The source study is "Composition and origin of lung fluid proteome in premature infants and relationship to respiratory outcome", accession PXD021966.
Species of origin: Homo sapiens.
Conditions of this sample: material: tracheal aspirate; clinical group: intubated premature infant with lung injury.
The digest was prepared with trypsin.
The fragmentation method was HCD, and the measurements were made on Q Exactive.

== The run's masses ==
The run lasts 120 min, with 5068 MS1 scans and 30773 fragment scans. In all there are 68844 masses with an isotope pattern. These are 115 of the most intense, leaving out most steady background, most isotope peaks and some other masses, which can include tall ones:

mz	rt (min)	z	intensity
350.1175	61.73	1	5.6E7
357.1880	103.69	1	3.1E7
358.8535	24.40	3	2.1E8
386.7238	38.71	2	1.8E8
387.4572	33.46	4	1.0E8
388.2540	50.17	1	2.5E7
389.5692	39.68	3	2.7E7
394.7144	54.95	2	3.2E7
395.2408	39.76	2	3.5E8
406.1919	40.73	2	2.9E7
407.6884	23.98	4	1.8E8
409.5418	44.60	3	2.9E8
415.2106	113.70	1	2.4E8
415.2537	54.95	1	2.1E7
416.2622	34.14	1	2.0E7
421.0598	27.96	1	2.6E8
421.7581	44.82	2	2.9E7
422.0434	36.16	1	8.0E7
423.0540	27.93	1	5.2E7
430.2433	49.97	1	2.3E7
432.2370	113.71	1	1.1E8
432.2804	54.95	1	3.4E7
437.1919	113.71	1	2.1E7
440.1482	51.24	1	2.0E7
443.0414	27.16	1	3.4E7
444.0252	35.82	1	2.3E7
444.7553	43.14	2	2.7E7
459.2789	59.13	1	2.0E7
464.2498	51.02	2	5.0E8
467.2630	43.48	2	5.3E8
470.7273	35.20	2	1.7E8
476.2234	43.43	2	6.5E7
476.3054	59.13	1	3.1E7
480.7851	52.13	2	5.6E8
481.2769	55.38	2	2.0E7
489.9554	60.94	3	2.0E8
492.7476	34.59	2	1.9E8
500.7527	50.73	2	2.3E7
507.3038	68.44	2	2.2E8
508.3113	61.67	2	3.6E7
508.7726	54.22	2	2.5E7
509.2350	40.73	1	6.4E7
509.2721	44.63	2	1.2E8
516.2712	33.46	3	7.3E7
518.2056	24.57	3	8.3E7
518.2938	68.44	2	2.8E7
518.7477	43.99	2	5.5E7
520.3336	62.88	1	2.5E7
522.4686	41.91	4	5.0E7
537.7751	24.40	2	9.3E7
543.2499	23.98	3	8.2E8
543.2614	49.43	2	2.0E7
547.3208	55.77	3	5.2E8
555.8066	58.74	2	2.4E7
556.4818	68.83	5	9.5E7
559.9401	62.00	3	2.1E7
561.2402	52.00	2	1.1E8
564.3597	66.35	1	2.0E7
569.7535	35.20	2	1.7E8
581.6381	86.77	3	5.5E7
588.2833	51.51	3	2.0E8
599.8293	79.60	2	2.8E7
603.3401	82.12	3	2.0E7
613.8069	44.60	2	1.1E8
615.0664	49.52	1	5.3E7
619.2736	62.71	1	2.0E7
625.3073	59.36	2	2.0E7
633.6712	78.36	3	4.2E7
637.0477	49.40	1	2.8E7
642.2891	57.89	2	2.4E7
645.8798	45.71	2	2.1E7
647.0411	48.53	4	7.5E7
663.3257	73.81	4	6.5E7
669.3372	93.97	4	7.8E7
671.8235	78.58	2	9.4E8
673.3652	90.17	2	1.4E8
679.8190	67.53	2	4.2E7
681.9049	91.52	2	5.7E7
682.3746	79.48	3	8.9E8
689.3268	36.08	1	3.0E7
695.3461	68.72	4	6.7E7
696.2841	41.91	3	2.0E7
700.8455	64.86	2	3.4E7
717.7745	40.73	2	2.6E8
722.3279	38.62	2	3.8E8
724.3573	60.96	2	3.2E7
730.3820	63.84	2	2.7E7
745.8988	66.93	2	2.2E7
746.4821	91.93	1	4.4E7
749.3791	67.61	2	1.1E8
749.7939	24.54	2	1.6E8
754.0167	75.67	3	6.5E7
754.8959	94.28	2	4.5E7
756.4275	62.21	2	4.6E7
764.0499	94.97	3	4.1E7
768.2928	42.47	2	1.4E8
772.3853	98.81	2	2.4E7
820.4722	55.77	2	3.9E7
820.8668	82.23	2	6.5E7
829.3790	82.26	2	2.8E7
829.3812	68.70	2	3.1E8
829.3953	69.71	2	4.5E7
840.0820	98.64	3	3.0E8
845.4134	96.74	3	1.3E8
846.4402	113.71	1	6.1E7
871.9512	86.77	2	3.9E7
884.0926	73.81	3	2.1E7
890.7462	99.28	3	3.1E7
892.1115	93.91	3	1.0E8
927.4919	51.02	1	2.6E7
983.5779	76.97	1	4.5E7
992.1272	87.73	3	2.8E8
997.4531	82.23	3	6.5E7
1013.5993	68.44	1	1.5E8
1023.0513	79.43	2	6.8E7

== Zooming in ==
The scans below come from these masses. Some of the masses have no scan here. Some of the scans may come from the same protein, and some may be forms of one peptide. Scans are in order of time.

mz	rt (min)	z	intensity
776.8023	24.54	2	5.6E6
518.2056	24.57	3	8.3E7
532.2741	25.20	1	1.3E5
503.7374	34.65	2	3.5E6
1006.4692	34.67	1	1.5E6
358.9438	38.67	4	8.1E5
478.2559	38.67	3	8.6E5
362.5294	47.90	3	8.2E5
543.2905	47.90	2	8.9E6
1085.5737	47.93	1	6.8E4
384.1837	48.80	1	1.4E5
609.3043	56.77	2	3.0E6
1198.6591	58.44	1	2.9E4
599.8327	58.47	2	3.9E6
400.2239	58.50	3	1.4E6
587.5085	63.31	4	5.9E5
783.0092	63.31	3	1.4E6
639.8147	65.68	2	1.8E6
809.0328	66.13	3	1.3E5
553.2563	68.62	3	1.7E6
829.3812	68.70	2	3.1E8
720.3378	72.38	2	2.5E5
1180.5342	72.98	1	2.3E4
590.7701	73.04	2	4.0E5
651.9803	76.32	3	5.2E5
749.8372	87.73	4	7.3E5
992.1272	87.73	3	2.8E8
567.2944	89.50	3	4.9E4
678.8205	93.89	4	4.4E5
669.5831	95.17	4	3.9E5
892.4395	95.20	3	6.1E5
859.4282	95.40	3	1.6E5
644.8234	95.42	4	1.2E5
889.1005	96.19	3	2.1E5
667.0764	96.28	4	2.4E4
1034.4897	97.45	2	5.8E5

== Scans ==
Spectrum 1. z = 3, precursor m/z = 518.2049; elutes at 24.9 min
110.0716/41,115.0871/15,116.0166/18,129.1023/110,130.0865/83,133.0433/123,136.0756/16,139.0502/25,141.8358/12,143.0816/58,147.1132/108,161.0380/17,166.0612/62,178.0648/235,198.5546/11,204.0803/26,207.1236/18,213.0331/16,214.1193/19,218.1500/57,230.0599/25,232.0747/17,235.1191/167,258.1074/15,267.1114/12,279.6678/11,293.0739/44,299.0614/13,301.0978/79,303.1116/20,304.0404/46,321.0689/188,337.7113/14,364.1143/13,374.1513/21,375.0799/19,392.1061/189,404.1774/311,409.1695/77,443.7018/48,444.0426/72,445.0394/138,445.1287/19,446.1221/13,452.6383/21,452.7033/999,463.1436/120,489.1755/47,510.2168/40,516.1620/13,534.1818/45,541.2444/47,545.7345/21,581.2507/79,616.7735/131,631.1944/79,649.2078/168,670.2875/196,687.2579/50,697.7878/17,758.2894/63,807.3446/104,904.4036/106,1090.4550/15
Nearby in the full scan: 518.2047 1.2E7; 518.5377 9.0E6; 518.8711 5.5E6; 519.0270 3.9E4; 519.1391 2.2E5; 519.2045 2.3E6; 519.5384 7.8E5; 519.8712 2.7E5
First choice: C[Carbamidomethyl]C[Carbamidomethyl]AAADPHEC[Carbamidomethyl]YAK
How sure: 0.99
Protein: Albumin (ALB, P02768)
Fragment matches: 110.0716 immonium H, 115.0871 internal AA-CO, 129.1023 y1-H2O, 130.0865 y1-NH3, 133.0433 a1, 136.0756 immonium Y, 143.0816 internal AA, 147.1132 y1, 204.0803 internal C[Carbamidomethyl]A-CO, 207.1236 internal PH-CO, 214.1193 internal AAA, 218.1500 y2, 232.0747 internal C[Carbamidomethyl]A, 235.1191 internal PH, 258.1074 internal AAD, 267.1114 internal HE, 293.0739 a2, 303.1116 internal C[Carbamidomethyl]AA, 321.0689 b2, 364.1143 a3, 374.1513 internal C[Carbamidomethyl]AAA, 392.1061 b3, 404.1774 y6++, 443.7018 y7-H2O++, 445.1287 b4-H2O, 452.7033 y7++, 463.1436 b4, 510.2168 y8++, 534.1818 b5, 541.2444 y4, 545.7345 y9++, 581.2507 y10++, 616.7735 y11++, 631.1944 b6-H2O, 649.2078 b6, 670.2875 y5, 687.2579 internal PHEC[Carbamidomethyl]Y, 758.2894 internal PHEC[Carbamidomethyl]YA, 807.3446 y6, 904.4036 y7, 1090.4550 y9

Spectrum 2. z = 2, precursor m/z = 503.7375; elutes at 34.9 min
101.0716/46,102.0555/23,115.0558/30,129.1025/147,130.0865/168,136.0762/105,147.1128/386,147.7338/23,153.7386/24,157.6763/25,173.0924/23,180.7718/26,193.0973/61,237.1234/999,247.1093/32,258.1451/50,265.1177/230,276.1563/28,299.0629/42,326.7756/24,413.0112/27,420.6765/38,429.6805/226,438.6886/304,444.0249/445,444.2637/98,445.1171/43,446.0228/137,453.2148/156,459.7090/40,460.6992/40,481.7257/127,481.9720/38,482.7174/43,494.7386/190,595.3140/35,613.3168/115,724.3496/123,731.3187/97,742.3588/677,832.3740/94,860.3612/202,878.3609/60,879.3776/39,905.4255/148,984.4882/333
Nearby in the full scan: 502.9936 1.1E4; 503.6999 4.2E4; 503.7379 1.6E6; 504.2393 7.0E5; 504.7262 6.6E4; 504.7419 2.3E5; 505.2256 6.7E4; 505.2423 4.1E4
First choice: TYETTLEK with a sodium ion in place of a proton (+21.982 Da) (unlocalised)
How sure: 0.90
Protein: Albumin (ALB, P02768)
Fragment matches: 102.0555 immonium E, 129.1025 y1-H2O, 130.0865 y1-NH3, 136.0762 immonium Y, 147.1128 y1, 237.1234 a2, 247.1093 b2-H2O, 258.1451 y2-H2O, 265.1177 b2, 276.1563 y2, 453.2148 y7++, 494.7386 p-H2O++, 724.3496 y6-H2O, 731.3187 b6, 742.3588 y6, 832.3740 a7, 860.3612 b7, 905.4255 y7

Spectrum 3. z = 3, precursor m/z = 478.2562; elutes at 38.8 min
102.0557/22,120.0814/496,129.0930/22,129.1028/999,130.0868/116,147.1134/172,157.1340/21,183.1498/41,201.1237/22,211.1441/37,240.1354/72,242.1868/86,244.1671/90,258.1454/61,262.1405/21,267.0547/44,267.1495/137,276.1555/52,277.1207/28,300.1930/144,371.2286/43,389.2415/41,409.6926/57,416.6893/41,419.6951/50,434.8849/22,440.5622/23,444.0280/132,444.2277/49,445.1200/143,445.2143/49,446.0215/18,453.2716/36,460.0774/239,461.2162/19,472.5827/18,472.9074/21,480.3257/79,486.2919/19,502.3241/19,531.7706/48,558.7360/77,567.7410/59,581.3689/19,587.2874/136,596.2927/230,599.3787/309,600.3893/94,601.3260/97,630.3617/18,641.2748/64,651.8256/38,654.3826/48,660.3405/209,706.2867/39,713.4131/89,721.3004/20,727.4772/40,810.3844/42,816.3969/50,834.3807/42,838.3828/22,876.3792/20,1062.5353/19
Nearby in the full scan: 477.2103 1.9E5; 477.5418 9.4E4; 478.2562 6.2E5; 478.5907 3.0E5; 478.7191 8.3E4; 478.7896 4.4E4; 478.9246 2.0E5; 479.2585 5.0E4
First choice: LKECCEKPLLEK
How sure: 0.99
Protein: Albumin (ALB, P02768)
Fragment matches: 102.0557 immonium E, 129.1028 y1-H2O, 130.0868 y1-NH3, 147.1134 y1, 242.1868 b2, 258.1454 y2-H2O, 276.1555 y2, 300.1930 y5++, 371.2286 b3, 389.2415 y3, 440.5622 y11+++, 453.2716 internal PLLE, 472.5827 p-NH3+++, 502.3241 y4, 531.7706 y9++, 581.3689 y5-H2O, 587.2874 y10-H2O++, 596.2927 y10++, 599.3787 y5, 651.8256 y11-NH3++, 660.3405 y11++, 706.2867 b6, 727.4772 y6, 834.3807 b7, 1062.5353 y9

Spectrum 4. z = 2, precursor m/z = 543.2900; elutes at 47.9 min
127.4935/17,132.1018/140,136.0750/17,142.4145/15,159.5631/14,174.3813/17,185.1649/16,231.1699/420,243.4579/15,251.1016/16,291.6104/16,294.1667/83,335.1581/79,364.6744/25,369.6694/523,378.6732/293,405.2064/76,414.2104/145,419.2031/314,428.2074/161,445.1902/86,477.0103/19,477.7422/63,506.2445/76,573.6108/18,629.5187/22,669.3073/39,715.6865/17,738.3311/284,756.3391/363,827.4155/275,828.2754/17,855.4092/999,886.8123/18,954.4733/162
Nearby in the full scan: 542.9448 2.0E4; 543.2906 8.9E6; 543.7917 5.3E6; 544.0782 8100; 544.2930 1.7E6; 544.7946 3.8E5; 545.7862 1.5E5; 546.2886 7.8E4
First choice: RHPDYSVVL
How sure: 0.99
Protein: Albumin (ALB, P02768)
Fragment matches: 132.1018 y1, 136.0750 immonium Y, 231.1699 y2, 251.1016 internal YS, 294.1667 b2, 335.1581 b5++, 369.6694 b6-H2O++, 378.6732 b6++, 419.2031 b7-H2O++, 428.2074 b7++, 477.7422 b8++, 506.2445 b4, 669.3073 b5, 738.3311 b6-H2O, 756.3391 b6, 827.4155 a7, 855.4092 b7, 954.4733 b8

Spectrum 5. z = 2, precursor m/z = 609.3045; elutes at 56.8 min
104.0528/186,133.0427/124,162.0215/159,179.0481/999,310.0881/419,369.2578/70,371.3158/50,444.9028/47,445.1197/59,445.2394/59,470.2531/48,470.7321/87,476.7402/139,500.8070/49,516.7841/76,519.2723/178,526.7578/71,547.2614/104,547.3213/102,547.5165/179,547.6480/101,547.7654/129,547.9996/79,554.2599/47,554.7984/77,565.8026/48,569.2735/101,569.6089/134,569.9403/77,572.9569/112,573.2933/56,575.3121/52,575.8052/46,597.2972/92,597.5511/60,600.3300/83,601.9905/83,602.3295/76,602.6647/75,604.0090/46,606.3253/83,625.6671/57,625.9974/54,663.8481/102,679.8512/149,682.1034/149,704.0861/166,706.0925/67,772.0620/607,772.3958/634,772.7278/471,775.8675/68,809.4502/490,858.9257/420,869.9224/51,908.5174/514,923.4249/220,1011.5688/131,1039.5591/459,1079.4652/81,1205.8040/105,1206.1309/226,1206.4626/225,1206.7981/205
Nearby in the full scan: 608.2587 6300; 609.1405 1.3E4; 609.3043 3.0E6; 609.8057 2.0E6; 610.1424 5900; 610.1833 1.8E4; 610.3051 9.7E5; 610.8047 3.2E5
First choice: LVRPEVDVMC[Carbamidomethyl]
How sure: 0.65
Protein: Albumin (ALB, P02768), if the peptide is right
Fragment matches: 104.0528 immonium M, 133.0427 immonium C(cam), 179.0481 y1, 310.0881 y2, 369.2578 b3, 809.4502 b7, 908.5174 b8, 1011.5688 a9, 1039.5591 b9

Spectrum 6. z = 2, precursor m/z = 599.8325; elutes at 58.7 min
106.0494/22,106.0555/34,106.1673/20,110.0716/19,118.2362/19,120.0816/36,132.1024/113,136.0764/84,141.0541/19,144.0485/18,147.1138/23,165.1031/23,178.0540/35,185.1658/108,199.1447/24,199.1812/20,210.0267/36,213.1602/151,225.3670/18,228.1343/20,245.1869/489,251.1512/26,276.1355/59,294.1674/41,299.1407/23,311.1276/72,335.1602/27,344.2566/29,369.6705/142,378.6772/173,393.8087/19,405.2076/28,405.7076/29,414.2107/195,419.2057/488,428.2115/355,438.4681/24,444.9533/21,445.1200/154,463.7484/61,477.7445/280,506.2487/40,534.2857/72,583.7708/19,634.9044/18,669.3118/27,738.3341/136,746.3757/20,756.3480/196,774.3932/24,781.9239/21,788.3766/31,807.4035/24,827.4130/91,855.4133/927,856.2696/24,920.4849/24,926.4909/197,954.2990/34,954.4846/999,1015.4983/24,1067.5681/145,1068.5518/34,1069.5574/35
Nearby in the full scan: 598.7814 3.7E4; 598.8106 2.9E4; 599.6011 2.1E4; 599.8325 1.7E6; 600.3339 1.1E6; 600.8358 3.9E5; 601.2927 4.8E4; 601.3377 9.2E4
Relative to scan 4, this peptide measures about 113.09 Da heavier. Shared peaks include scan 4's b5++, b6, b6++, b7, b7++, b8, b8++ and y1. Shifted by that mass: scan 4's y2 to 344.2566 (y3 here).
First choice: RHPDYSVVLL
How sure: 0.99
Protein: Albumin (ALB, P02768)
Fragment matches: 110.0716 immonium H, 132.1024 y1, 136.0764 immonium Y, 185.1658 internal VL-CO, 199.1447 internal VV, 213.1602 internal VL, 245.1869 y2, 294.1674 b2, 335.1602 b5++, 344.2566 y3, 369.6705 b6-H2O++, 378.6772 b6++, 419.2057 b7-H2O++, 428.2115 b7++, 477.7445 b8++, 506.2487 b4, 534.2857 b9++, 669.3118 b5, 738.3341 b6-H2O, 756.3480 b6, 855.4133 b7, 926.4909 a8, 954.4846 b8, 1067.5681 b9

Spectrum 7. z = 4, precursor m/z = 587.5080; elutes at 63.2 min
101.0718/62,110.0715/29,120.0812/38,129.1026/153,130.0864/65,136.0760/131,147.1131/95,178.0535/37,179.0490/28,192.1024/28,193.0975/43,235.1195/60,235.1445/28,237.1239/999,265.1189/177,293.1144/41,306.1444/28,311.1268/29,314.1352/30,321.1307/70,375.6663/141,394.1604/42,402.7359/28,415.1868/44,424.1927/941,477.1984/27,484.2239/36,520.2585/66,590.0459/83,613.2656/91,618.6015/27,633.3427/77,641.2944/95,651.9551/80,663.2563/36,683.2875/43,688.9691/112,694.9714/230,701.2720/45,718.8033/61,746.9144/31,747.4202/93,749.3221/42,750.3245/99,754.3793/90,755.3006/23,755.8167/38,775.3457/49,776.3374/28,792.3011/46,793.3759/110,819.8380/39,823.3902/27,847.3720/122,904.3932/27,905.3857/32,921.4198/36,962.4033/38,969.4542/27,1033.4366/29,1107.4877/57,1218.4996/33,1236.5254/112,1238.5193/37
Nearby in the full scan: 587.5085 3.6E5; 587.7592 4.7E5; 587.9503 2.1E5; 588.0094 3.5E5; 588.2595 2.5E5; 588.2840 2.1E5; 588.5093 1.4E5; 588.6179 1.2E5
First choice: TYETTLEKCCAAADPHECYAK
How sure: 0.99
Protein: Albumin (ALB, P02768)
Fragment matches: 110.0715 immonium H, 129.1026 y1-H2O, 130.0864 y1-NH3, 136.0760 immonium Y, 147.1131 y1, 235.1195 internal PH, 237.1239 a2, 265.1189 b2, 293.1144 internal YE, 375.6663 y6++, 394.1604 b3, 415.1868 y7-H2O++, 424.1927 y7++, 477.1984 b4-H2O, 484.2239 y4, 613.2656 y5, 651.9551 y18+++, 694.9714 y19+++, 701.2720 internal PHECYA, 749.3221 y20+++, 750.3245 y6, 819.8380 y15++, 847.3720 y7, 962.4033 y8, 1033.4366 y9

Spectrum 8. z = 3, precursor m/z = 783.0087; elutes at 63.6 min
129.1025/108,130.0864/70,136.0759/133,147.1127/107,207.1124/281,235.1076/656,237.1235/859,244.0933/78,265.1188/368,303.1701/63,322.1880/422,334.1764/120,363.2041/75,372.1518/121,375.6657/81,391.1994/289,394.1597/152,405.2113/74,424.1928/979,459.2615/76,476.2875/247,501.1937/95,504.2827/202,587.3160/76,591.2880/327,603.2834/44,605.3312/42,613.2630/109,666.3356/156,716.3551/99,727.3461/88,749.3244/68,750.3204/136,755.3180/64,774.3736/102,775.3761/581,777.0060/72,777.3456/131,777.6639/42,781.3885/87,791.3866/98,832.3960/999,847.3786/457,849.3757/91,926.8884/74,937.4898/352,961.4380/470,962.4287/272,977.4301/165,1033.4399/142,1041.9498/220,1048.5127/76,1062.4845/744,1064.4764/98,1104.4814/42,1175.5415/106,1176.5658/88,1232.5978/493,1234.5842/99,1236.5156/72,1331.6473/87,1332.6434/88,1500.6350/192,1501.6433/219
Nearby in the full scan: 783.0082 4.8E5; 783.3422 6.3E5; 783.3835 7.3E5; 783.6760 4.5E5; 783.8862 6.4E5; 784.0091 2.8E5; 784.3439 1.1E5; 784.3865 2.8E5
Same neutral mass as scan 7, in a different charge state and at about the same time. The peaks in common include scan 7's y1, y5, y6, y6++, y7, y7++, y9 and y20+++.
First choice: TYETTLEKCCAAADPHECYAK
How sure: 0.99
Protein: Albumin (ALB, P02768)
Fragment matches: 129.1025 y1-H2O, 130.0864 y1-NH3, 136.0759 immonium Y, 147.1127 y1, 237.1235 a2, 265.1188 b2, 363.2041 y3-H2O, 375.6657 y6++, 394.1597 b3, 424.1928 y7++, 613.2630 y5, 749.3244 y20+++, 750.3204 y6, 755.3180 y14++, 777.0060 p-H2O+++, 777.3456 p-H2O+++ isotope, 847.3786 y7, 977.4301 y18++, 1033.4399 y9, 1041.9498 y19++, 1104.4814 y10, 1500.6350 b14, 1501.6433 b14 isotope

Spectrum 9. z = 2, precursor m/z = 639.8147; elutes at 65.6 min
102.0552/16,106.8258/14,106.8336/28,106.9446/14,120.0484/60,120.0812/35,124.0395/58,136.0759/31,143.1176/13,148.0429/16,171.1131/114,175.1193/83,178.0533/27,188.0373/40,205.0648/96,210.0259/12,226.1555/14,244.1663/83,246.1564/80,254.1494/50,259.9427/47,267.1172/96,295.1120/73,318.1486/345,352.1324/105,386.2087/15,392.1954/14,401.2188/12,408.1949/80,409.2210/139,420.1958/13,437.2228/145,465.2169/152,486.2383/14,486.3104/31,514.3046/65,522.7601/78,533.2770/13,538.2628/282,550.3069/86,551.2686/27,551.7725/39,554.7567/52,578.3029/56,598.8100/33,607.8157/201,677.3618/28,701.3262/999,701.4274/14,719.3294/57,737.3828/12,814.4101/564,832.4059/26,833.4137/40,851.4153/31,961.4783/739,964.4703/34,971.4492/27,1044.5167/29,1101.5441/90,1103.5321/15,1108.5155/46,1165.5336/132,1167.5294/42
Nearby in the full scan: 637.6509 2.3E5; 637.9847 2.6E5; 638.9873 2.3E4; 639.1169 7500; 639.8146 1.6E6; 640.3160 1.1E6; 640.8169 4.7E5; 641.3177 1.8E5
First choice: LGM[Oxidation]FLYEYAR
How sure: 0.99
Protein: Albumin (ALB, P02768)
Fragment matches: 102.0552 immonium E, 120.0812 immonium F, 136.0759 immonium Y, 143.1176 a2, 171.1131 b2, 175.1193 y1, 205.0648 internal GM[Oxidation], 246.1564 y2, 254.1494 b3-CH4SO, 267.1172 internal M[Oxidation]F-CO, 295.1120 internal M[Oxidation]F, 318.1486 b3, 352.1324 internal GM[Oxidation]F, 392.1954 y3-NH3, 401.2188 b4-CH4SO, 408.1949 internal M[Oxidation]FL, 409.2210 y3, 437.2228 a4, 465.2169 b4, 514.3046 b5-CH4SO, 522.7601 y8-CH4SO++, 538.2628 y4, 550.3069 a5, 554.7567 y8++, 578.3029 b5, 607.8157 p-CH4SO++, 677.3618 b6-CH4SO, 701.3262 y5, 814.4101 y6, 961.4783 y7, 1044.5167 y8-CH4SO, 1101.5441 y9-CH4SO, 1108.5155 y8, 1165.5336 y9

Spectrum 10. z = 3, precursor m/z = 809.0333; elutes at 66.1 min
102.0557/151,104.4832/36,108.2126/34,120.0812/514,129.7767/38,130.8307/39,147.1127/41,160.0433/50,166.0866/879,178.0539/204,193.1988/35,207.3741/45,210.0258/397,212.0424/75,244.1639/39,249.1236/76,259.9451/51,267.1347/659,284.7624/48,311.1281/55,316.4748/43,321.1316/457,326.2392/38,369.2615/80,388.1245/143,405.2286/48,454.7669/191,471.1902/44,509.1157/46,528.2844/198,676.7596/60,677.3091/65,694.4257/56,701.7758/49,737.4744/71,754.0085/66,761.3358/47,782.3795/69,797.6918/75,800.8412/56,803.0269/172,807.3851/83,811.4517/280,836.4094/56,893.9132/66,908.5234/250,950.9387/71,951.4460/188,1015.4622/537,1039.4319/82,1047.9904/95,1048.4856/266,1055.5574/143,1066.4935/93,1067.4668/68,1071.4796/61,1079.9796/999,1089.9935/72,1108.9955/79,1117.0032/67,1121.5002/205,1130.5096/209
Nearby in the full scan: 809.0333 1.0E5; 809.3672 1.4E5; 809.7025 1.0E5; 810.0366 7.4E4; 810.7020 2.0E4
First choice: LVRPEVDVM[Oxidation]C[Carbamidomethyl]TAFHDNEETF
How sure: 0.99
Protein: Albumin (ALB, P02768)
Fragment matches: 102.0557 immonium E, 120.0812 immonium F, 166.0866 y1, 249.1236 y2-H2O, 267.1347 y2, 369.2615 b3, 405.2286 b7++, 454.7669 b8++, 528.2844 b9++, 676.7596 y11-H2O++, 694.4257 b6, 803.0269 p-H2O+++, 836.4094 b14++, 893.9132 b15++, 908.5234 b8, 950.9387 b16++, 1015.4622 b17++, 1055.5574 b9, 1071.4796 b18-NH3++, 1079.9796 b18++, 1121.5002 b19-H2O++, 1130.5096 b19++

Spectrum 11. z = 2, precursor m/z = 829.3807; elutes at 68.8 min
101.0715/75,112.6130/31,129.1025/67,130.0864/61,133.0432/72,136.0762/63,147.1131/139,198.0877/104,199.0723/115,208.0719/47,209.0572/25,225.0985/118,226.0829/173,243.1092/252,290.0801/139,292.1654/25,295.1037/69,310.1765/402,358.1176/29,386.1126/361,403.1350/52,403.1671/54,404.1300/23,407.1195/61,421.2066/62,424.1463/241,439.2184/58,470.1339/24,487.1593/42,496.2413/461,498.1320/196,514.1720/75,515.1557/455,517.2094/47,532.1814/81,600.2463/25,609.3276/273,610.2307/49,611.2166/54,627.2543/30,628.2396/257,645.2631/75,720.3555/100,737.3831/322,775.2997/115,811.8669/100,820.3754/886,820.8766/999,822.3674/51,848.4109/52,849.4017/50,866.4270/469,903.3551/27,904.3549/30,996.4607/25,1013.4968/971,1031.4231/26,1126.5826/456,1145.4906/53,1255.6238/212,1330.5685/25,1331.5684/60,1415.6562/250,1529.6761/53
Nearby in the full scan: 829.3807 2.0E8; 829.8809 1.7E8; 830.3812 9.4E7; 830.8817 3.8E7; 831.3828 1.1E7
First choice: QNC[Carbamidomethyl]ELFEQLGEYK
How sure: 0.99
Protein: Albumin (ALB, P02768)
Fragment matches: 101.0715 a1, 129.1025 y1-H2O, 130.0864 y1-NH3, 133.0432 immonium C(cam), 136.0762 immonium Y, 147.1131 y1, 225.0985 b2-H2O, 226.0829 b2-NH3, 243.1092 b2, 290.0801 internal C[Carbamidomethyl]E, 292.1654 y2-H2O, 310.1765 y2, 386.1126 b3-NH3, 403.1350 b3, 403.1671 internal C[Carbamidomethyl]EL, 421.2066 y3-H2O, 439.2184 y3, 496.2413 y4, 514.1720 b4-H2O, 515.1557 b4-NH3, 517.2094 internal NC[Carbamidomethyl]EL, 532.1814 b4, 609.3276 y5, 627.2543 b5-H2O, 628.2396 b5-NH3, 645.2631 b5, 720.3555 y6-NH3, 737.3831 y6, 820.3754 p-H2O++, 820.8766 p-NH3++, 848.4109 y7-H2O, 849.4017 y7-NH3, 866.4270 y7, 904.3549 b7-NH3, 996.4607 y8-NH3, 1013.4968 y8, 1031.4231 b8-H2O, 1126.5826 y9, 1145.4906 b9-NH3, 1255.6238 y10, 1330.5685 b11-H2O, 1331.5684 b11-NH3, 1415.6562 y11

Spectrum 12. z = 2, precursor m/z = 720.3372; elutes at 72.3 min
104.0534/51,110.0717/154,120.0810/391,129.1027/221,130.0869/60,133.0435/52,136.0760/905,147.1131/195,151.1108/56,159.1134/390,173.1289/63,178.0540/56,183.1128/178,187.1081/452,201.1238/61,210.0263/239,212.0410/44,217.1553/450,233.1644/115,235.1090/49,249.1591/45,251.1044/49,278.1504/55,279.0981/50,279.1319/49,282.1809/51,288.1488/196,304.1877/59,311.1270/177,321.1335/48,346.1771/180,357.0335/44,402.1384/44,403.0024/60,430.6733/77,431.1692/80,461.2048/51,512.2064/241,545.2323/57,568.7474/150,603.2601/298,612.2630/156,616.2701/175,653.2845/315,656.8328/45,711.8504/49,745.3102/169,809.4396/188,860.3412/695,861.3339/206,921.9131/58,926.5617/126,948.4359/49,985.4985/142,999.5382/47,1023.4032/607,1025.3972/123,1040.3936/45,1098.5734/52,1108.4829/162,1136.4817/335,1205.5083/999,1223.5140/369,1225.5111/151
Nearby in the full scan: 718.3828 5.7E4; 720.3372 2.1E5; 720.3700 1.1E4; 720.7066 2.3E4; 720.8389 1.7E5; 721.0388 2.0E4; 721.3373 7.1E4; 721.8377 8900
First choice: RMPC[Carbamidomethyl]AEDYLSVV
How sure: 0.99
Protein: Albumin (ALB, P02768)
Fragment matches: 104.0534 immonium M, 133.0435 immonium C(cam), 136.0760 immonium Y, 159.1134 internal SV-CO, 173.1289 internal LS-CO, 183.1128 internal LS-H2O, 187.1081 internal SV, 201.1238 internal LS, 217.1553 y2, 251.1044 internal DY-CO, 279.0981 internal DY, 288.1488 b2, 304.1877 y3, 430.6733 b7++, 512.2064 b8++, 545.2323 b4, 568.7474 b9++, 603.2601 b10-H2O++, 612.2630 b10++, 616.2701 b5, 653.2845 b11-NH3++, 745.3102 b6, 860.3412 b7, 1023.4032 b8, 1136.4817 b9, 1205.5083 b10-H2O, 1223.5140 b10

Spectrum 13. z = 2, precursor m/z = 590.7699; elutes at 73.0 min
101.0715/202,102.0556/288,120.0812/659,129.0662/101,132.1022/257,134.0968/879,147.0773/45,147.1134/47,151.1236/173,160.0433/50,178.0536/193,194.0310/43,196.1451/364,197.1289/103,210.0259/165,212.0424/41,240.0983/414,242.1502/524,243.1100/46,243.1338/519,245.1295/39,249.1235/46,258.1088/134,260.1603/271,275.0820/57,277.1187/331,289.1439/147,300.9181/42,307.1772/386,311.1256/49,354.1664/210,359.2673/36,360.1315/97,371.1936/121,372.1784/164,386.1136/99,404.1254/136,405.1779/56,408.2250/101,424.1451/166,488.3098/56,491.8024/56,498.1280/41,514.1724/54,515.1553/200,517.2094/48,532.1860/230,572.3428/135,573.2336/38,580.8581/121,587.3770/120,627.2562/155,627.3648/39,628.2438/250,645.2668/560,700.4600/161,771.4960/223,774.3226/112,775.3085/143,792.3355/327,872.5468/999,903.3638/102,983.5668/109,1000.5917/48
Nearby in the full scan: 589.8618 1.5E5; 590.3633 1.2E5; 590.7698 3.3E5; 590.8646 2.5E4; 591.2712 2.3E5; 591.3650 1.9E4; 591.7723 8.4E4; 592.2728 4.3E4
Against scan 11, this peptide measures about 477.22 Da lighter. The peaks in common include that scan's b2, b4 and b5. Moved by the same mass: that scan's y5 to 132.1022 (y1 here), y6 to 260.1603 (y2 here).
First choice: QNC[Carbamidomethyl]ELFEQL
How sure: 0.99
Protein: Albumin (ALB, P02768)
Fragment matches: 101.0715 a1, 102.0556 immonium E, 120.0812 immonium F, 132.1022 y1, 242.1502 y2-H2O, 243.1100 b2, 243.1338 y2-NH3, 260.1603 y2, 371.1936 y3-H2O, 372.1784 y3-NH3, 386.1136 b3-NH3, 404.1254 internal NC[Carbamidomethyl]E, 405.1779 internal FEQ, 514.1724 b4-H2O, 515.1553 b4-NH3, 517.2094 internal NC[Carbamidomethyl]EL, 532.1860 b4, 627.2562 b5-H2O, 628.2438 b5-NH3, 645.2668 b5, 774.3226 b6-H2O, 775.3085 b6-NH3, 792.3355 b6, 903.3638 b7-H2O

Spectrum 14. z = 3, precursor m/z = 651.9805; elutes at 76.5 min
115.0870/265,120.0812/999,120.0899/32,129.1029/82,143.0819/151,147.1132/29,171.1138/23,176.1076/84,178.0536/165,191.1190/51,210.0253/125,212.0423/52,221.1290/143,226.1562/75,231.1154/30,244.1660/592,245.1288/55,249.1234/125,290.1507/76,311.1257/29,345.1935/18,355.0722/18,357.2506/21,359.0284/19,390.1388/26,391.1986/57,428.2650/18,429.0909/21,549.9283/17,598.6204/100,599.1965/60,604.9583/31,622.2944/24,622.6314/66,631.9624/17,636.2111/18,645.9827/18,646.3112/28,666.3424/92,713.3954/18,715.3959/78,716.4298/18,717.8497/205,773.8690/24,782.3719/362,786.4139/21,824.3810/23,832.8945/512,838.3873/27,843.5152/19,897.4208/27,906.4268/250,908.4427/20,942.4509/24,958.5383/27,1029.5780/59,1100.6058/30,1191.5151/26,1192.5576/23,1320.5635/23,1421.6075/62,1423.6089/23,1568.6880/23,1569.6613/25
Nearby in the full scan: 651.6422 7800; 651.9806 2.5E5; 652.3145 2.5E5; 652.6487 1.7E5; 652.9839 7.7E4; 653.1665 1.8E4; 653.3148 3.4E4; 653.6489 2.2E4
First choice: AAFTECCQAADKAACLLPK
How sure: 0.99
Protein: Albumin (ALB, P02768)
Fragment matches: 115.0870 a2, 120.0812 immonium F, 129.1029 y1-H2O, 143.0819 b2, 147.1132 y1, 221.1290 internal FT-CO, 226.1562 y2-H2O, 231.1154 internal FT-H2O, 244.1660 y2, 249.1234 internal FT, 290.1507 b3, 357.2506 y3, 391.1986 b4, 645.9827 p-H2O+++, 646.3112 p-NH3+++, 666.3424 y13++, 717.8497 y14++, 782.3719 y15++, 824.3810 y16-NH3++, 832.8945 y16++, 843.5152 y8, 897.4208 y17-H2O++, 906.4268 y17++, 958.5383 y9, 1029.5780 y10, 1100.6058 y11

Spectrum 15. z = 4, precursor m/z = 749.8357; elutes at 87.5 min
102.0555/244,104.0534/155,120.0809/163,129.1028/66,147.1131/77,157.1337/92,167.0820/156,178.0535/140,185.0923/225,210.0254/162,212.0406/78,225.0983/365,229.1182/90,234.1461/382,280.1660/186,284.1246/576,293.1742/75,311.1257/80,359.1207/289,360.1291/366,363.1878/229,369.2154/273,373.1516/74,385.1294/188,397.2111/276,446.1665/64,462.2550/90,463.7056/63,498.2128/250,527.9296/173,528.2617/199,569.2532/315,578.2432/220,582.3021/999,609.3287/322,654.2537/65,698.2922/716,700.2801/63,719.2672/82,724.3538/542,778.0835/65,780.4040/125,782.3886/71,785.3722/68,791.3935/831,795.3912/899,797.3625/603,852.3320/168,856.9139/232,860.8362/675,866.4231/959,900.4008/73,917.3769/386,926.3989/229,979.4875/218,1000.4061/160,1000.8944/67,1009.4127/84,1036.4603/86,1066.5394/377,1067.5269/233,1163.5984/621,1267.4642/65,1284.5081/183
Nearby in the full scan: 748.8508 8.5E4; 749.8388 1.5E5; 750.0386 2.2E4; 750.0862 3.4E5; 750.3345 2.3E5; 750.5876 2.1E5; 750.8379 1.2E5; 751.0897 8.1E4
First choice: no reliable match

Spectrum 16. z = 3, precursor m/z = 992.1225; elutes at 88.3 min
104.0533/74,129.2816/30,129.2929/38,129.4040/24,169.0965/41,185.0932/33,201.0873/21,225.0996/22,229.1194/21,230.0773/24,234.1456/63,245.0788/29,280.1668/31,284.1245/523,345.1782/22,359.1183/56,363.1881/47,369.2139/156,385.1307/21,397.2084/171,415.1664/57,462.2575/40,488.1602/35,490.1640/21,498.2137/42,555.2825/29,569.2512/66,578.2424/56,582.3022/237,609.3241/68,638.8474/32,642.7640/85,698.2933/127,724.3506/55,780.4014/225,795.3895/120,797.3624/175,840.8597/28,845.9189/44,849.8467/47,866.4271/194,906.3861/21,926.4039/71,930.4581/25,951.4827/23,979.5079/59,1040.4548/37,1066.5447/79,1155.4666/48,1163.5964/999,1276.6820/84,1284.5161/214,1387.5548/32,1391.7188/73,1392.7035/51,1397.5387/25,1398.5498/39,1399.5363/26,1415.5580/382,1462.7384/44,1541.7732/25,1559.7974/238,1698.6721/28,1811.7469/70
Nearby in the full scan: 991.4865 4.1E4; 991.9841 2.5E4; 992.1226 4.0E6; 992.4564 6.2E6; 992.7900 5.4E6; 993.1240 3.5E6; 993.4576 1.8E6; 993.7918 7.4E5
First choice: SHC[Carbamidomethyl]IAEVENDEMPADLPSLAADFVESK
How sure: 0.99
Protein: Albumin (ALB, P02768)
Fragment matches: 104.0533 immonium M, 169.0965 internal PA, 185.0932 internal PS, 201.0873 internal AE, 225.0996 b2, 229.1194 internal EV, 230.0773 internal ND, 234.1456 y2, 245.0788 internal DE, 284.1245 internal PAD, 345.1782 y3-H2O, 359.1183 internal END, 363.1881 y3, 369.2139 internal PSLA, 385.1307 b3, 397.2084 internal PADL, 415.1664 internal MPAD, 462.2575 y4, 488.1602 internal ENDE, 490.1640 internal NDEM, 498.2137 b4, 555.2825 internal PSLAAD, 569.2512 b5, 578.2424 b10++, 582.3022 y11++, 609.3241 y5, 638.8474 y12++, 642.7640 b11++, 698.2933 b6, 724.3506 y6, 780.4014 y15++, 795.3895 y7, 797.3624 b7, 845.9189 y16++, 849.8467 b15++, 866.4271 y8, 906.3861 b16++, 926.4039 b8, 979.5079 y9, 1040.4548 b9, 1066.5447 y10, 1155.4666 b10, 1163.5964 y11, 1276.6820 y12, 1284.5161 b11, 1391.7188 y13, 1397.5387 b12-H2O, 1398.5498 b12-H2O isotope, 1415.5580 b12, 1462.7384 y14, 1541.7732 y15-H2O, 1559.7974 y15, 1698.6721 b15, 1811.7469 b16

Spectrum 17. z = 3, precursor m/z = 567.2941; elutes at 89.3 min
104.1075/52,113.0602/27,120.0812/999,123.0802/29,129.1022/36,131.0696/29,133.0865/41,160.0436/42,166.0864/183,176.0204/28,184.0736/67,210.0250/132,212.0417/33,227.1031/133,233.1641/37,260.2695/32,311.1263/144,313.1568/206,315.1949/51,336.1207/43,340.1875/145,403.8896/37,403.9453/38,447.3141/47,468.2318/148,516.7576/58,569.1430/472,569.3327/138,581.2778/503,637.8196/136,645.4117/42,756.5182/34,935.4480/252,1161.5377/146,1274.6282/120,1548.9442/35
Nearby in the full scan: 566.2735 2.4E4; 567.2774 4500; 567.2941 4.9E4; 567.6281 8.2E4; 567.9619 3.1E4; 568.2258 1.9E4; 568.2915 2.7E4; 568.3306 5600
First choice: RHPYFYAPELLFF
How sure: 0.99
Protein: Albumin (ALB, P02768)
Fragment matches: 120.0812 immonium F, 166.0864 y1, 227.1031 internal PE, 313.1568 y2, 340.1875 internal PEL, 468.2318 b7++, 516.7576 b8++, 581.2778 b9++, 637.8196 b10++, 935.4480 b7, 1161.5377 b9, 1274.6282 b10

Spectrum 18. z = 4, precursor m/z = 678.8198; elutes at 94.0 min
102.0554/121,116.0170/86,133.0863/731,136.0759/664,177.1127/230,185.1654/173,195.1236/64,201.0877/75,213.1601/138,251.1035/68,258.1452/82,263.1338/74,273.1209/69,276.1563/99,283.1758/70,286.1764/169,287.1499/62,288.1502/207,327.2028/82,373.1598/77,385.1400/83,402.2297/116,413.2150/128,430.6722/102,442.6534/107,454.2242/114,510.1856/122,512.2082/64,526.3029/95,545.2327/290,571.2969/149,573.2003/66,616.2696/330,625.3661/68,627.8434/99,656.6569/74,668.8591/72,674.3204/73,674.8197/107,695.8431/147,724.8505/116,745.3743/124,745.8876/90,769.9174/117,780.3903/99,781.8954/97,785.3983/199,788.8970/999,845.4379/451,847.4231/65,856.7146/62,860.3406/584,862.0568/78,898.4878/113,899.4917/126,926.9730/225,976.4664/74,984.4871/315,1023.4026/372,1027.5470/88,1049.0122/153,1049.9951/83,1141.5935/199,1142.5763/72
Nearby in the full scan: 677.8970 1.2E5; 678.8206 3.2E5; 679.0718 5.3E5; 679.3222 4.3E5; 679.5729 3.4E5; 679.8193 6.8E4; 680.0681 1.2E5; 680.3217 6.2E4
First choice: not identified

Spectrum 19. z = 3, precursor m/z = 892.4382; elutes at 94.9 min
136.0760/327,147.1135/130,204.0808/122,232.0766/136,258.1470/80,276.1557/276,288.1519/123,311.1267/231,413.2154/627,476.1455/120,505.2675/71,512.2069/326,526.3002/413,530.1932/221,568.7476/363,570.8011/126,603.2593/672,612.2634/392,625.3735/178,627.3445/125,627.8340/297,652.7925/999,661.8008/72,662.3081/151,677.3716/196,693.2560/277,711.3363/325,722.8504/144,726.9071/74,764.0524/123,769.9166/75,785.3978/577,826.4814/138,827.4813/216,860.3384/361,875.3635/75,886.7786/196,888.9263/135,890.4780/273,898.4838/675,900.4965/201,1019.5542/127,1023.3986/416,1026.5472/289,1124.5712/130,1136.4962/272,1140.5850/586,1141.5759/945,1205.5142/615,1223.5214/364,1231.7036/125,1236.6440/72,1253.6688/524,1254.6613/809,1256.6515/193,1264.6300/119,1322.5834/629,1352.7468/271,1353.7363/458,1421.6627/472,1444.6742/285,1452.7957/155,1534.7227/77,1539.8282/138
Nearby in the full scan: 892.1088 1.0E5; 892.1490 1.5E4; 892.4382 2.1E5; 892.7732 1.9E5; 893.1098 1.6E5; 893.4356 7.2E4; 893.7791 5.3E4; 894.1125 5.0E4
Against scan 12, the neutral mass is about 1235.63 Da heavier. Shared peaks include that scan's b2, b7, b8, b8++, b9, b9++, b10 and b10++. Moved by the same mass: scan 12's y2 to 1452.7957 (y12 here), y3 to 1539.8282 (y13 here).
First choice: RMPC[Carbamidomethyl]AEDYLSVVLN[Deamidated]QLC[Carbamidomethyl]VLHEK
How sure: 0.85
Protein: Albumin (ALB, P02768)
Fragment matches: 136.0760 immonium Y, 147.1135 y1, 204.0808 internal C[Carbamidomethyl]A-CO, 232.0766 internal C[Carbamidomethyl]A, 258.1470 y2-H2O, 276.1557 y2, 288.1519 b2, 413.2154 y3, 476.1455 internal C[Carbamidomethyl]AED, 505.2675 y8-NH3++, 512.2069 b8++, 526.3002 y4, 568.7476 b9++, 603.2593 b10-H2O++, 612.2634 b10++, 625.3735 y5, 627.8340 y10++, 652.7925 b11-H2O++, 661.8008 b11++, 677.3716 y11++, 711.3363 b12++, 726.9071 y12++, 785.3978 y6, 860.3384 b7, 886.7786 p-NH3+++, 898.4838 y7, 1023.3986 b8, 1026.5472 y8, 1136.4962 b9, 1141.5759 y9, 1205.5142 b10-H2O, 1223.5214 b10, 1236.6440 y10-H2O, 1254.6613 y10, 1322.5834 b11, 1353.7363 y11, 1421.6627 b12, 1452.7957 y12, 1534.7227 b13, 1539.8282 y13

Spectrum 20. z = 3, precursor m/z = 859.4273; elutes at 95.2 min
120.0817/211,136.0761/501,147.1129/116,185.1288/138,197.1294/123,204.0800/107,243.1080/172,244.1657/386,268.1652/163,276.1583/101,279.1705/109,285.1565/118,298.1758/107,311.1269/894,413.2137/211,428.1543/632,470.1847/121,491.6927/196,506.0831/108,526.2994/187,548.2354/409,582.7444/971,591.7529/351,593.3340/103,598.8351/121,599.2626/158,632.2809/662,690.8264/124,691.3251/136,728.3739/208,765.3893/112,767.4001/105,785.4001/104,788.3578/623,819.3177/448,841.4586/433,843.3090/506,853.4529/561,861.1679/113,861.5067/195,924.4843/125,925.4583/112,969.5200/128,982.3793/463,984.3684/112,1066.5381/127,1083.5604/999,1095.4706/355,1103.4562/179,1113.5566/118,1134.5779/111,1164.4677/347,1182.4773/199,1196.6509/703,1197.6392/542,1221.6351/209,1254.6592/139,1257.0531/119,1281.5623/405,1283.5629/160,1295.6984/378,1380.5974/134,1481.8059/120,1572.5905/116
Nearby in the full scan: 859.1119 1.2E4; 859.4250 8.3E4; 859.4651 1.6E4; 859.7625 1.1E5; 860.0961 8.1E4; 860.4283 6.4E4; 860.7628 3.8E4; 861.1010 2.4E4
Compared with scan 19, this peptide measures about 99.03 Da lighter. Recurring here: that scan's y1, y2, y3 and y4.
First choice: RM[Oxidation]PCAEDYLSVVLNQLCVLHEK
How sure: 0.90
Other contenders: RMP[Oxidation]CAEDYLSVVLNQLCVLHEK (confidence 0.10)
Protein: Albumin (ALB, P02768)
Fragment matches under the best match: 136.0761 immonium Y, 147.1129 y1, 243.1080 internal NQ, 276.1583 y2, 413.2137 y3, 491.6927 b8++, 526.2994 y4, 548.2354 b9++, 582.7444 b10-H2O++, 591.7529 b10++, 598.8351 y10++, 632.2809 b11-H2O++, 690.8264 b12++, 691.3251 b12++ isotope, 728.3739 y6, 819.3177 b7, 841.4586 y7, 969.5200 y8, 982.3793 b8, 1066.5381 y9-NH3, 1083.5604 y9, 1095.4706 b9, 1164.4677 b10-H2O, 1182.4773 b10, 1196.6509 y10, 1281.5623 b11, 1295.6984 y11, 1481.8059 y13

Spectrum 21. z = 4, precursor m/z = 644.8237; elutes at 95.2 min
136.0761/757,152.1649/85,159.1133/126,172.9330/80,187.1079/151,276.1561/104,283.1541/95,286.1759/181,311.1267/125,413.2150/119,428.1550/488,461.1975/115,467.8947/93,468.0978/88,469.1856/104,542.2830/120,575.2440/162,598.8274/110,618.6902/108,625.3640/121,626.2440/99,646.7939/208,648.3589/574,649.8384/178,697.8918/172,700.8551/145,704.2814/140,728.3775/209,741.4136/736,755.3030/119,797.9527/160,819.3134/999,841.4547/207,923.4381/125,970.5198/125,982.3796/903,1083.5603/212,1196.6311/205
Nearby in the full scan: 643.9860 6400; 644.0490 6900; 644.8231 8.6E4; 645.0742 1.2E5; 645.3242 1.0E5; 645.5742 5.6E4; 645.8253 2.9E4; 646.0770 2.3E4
The same neutral mass as scan 20, at another charge and at about the same time. Shared peaks include that scan's b8, y2, y3, y6, y7, y9, y10 and y10++.
First choice: RM[Oxidation]PCAEDYLSVVLNQLCVLHEK
How sure: 0.90
Other contenders: RMP[Oxidation]CAEDYLSVVLNQLCVLHEK (confidence 0.10)
Protein: Albumin (ALB, P02768)
Fragment matches under the best match: 136.0761 immonium Y, 159.1133 internal SV-CO, 187.1079 internal SV, 276.1561 y2, 286.1759 internal SVV, 413.2150 y3, 542.2830 y9++, 575.2440 b5, 598.8274 y10++, 625.3640 y5, 648.3589 y11++, 697.8918 y12++, 704.2814 b6, 728.3775 y6, 741.4136 y13++, 797.9527 y14++, 819.3134 b7, 841.4547 y7, 982.3796 b8, 1083.5603 y9, 1196.6311 y10

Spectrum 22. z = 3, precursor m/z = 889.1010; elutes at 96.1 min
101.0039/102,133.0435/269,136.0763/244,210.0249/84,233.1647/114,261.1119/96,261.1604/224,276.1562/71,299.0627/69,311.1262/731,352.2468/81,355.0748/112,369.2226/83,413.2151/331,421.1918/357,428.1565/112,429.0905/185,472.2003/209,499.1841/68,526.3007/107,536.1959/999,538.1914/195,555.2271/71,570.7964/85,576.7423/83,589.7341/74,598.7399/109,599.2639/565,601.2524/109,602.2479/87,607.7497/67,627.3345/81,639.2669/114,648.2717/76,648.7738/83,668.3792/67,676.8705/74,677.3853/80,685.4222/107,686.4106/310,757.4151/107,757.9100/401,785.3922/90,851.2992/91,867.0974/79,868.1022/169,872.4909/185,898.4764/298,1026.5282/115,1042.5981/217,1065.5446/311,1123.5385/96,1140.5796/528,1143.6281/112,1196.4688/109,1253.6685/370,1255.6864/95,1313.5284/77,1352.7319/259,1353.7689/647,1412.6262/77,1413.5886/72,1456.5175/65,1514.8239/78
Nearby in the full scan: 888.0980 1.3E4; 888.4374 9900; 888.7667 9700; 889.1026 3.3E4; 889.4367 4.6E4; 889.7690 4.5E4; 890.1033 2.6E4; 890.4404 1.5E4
Relative to scan 19, the neutral mass is about 10.01 Da lighter. Shared peaks include that scan's y2, y3, y4, y6, y7 and y8.
First choice: RMPC[Trioxidation]AEDYLSVVLNQLC[Carbamidomethyl]VLHEK
How sure: 0.85
Protein: Albumin (ALB, P02768)
Fragment matches: 133.0435 immonium C(cam), 136.0763 immonium Y, 276.1562 y2, 413.2151 y3, 526.3007 y4, 536.1959 b4, 555.2271 b9-H2O++, 570.7964 y9++, 598.7399 b10-H2O++, 607.7497 b10++, 627.3345 y10++, 648.2717 b11-H2O++, 648.7738 b11-NH3++, 676.8705 y11++, 785.3922 y6, 851.2992 b7, 898.4764 y7, 1026.5282 y8, 1065.5446 y18++, 1123.5385 y9-NH3, 1140.5796 y9, 1196.4688 b10-H2O, 1253.6685 y10, 1313.5284 b11, 1352.7319 y11, 1412.6262 b12

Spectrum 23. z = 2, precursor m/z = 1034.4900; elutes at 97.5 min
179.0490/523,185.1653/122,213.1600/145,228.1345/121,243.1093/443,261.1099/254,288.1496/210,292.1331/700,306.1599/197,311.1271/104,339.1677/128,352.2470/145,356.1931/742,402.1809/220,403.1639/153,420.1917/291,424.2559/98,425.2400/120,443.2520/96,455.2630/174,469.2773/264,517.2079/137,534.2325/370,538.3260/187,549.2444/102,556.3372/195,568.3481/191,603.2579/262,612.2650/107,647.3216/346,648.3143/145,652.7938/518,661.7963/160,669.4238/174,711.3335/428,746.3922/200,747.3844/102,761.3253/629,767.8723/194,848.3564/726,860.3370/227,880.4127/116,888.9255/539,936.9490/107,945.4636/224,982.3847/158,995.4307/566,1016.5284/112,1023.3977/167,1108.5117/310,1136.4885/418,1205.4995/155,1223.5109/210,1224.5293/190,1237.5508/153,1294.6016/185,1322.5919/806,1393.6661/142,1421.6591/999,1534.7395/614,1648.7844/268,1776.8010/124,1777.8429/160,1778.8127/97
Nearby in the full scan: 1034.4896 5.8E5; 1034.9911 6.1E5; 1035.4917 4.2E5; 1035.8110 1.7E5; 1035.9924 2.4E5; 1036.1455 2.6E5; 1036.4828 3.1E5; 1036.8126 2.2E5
Against scan 12, the neutral mass is about 628.31 Da heavier. Recurring here: scan 12's b2, b7, b8, b9, b10 and b10++.
First choice: RMPC[Carbamidomethyl]AEDYLSVVLNQLC[Carbamidomethyl]
How sure: 0.99
Protein: Albumin (ALB, P02768)
Fragment matches: 179.0490 y1, 185.1653 internal VL-CO, 213.1600 internal VL, 228.1345 internal LN, 243.1093 internal NQ, 288.1496 b2, 292.1331 y2, 356.1931 internal LNQ, 402.1809 y3-H2O, 403.1639 y3-NH3, 420.1917 y3, 455.2630 internal VLNQ, 469.2773 internal LNQL, 517.2079 y4-NH3, 534.2325 y4, 603.2579 b10-H2O++, 612.2650 b10++, 647.3216 y5, 652.7938 b11-H2O++, 661.7963 b11++, 711.3335 b12++, 746.3922 y6, 767.8723 b13++, 860.3370 b7, 880.4127 b15-NH3++, 888.9255 b15++, 936.9490 b16-NH3++, 945.4636 b16++, 1023.3977 b8, 1136.4885 b9, 1205.4995 b10-H2O, 1223.5109 b10, 1294.6016 a11, 1322.5919 b11, 1393.6661 a12, 1421.6591 b12, 1534.7395 b13, 1648.7844 b14

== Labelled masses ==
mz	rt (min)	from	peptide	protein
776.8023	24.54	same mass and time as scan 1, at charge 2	C[Carbamidomethyl]C[Carbamidomethyl]AAADPHEC[Carbamidomethyl]YAK	ALB
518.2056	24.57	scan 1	C[Carbamidomethyl]C[Carbamidomethyl]AAADPHEC[Carbamidomethyl]YAK	ALB
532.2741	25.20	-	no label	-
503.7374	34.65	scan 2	TYETTLEK and a sodium ion in place of a proton (+21.982 Da), position not fixed by the fragments	ALB
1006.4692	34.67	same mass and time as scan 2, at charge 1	TYETTLEK + a sodium ion in place of a proton (+21.982 Da) (site open)	ALB
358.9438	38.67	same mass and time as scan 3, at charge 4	LKECCEKPLLEK	ALB
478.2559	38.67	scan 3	LKECCEKPLLEK	ALB
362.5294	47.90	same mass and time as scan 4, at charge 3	RHPDYSVVL	ALB
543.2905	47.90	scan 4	RHPDYSVVL	ALB
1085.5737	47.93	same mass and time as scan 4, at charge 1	RHPDYSVVL	ALB
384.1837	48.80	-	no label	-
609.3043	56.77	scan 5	LVRPEVDVMC[Carbamidomethyl] (uncertain)	ALB, if the peptide is right
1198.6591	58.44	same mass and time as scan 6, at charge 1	RHPDYSVVLL	ALB
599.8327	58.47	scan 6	RHPDYSVVLL	ALB
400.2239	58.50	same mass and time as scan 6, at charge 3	RHPDYSVVLL	ALB
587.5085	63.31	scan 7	TYETTLEKCCAAADPHECYAK	ALB
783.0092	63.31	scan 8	TYETTLEKCCAAADPHECYAK	ALB
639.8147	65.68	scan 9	LGM[Oxidation]FLYEYAR	ALB
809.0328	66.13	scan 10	LVRPEVDVM[Oxidation]C[Carbamidomethyl]TAFHDNEETF	ALB
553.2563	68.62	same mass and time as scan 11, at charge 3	QNC[Carbamidomethyl]ELFEQLGEYK	ALB
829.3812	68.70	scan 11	QNC[Carbamidomethyl]ELFEQLGEYK	ALB
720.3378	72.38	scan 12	RMPC[Carbamidomethyl]AEDYLSVV	ALB
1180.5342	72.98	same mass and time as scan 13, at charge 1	QNC[Carbamidomethyl]ELFEQL	ALB
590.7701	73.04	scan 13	QNC[Carbamidomethyl]ELFEQL	ALB
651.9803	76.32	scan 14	AAFTECCQAADKAACLLPK	ALB
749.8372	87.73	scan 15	no label	-
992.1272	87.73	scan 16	SHC[Carbamidomethyl]IAEVENDEMPADLPSLAADFVESK	ALB
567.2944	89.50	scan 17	RHPYFYAPELLFF	ALB
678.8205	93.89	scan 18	no label	-
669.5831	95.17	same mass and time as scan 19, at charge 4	RMPC[Carbamidomethyl]AEDYLSVVLN[Deamidated]QLC[Carbamidomethyl]VLHEK	ALB
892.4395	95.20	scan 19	RMPC[Carbamidomethyl]AEDYLSVVLN[Deamidated]QLC[Carbamidomethyl]VLHEK	ALB
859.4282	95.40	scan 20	RM[Oxidation]PCAEDYLSVVLNQLCVLHEK (site uncertain)	ALB
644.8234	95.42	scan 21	RM[Oxidation]PCAEDYLSVVLNQLCVLHEK (site uncertain)	ALB
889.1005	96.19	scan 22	RMPC[Trioxidation]AEDYLSVVLNQLC[Carbamidomethyl]VLHEK	ALB
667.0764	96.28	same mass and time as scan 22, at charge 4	RMPC[Trioxidation]AEDYLSVVLNQLC[Carbamidomethyl]VLHEK	ALB
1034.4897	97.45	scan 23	RMPC[Carbamidomethyl]AEDYLSVVLNQLC[Carbamidomethyl]	ALB

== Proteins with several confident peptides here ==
- Scans 1, 2, 3, 4, 6, 7, 8, 9, 10, 11, 12, 13, 14, 16, 17, 19, 20, 21, 22 and 23: 16 peptides of Albumin (ALB, P02768). These scans cover residues 139-158, 169-181, 187-205, 299-337, 351-370, 376-396, 414-426 and 469-490 of its 609 residues. Scan 5 may belong here too.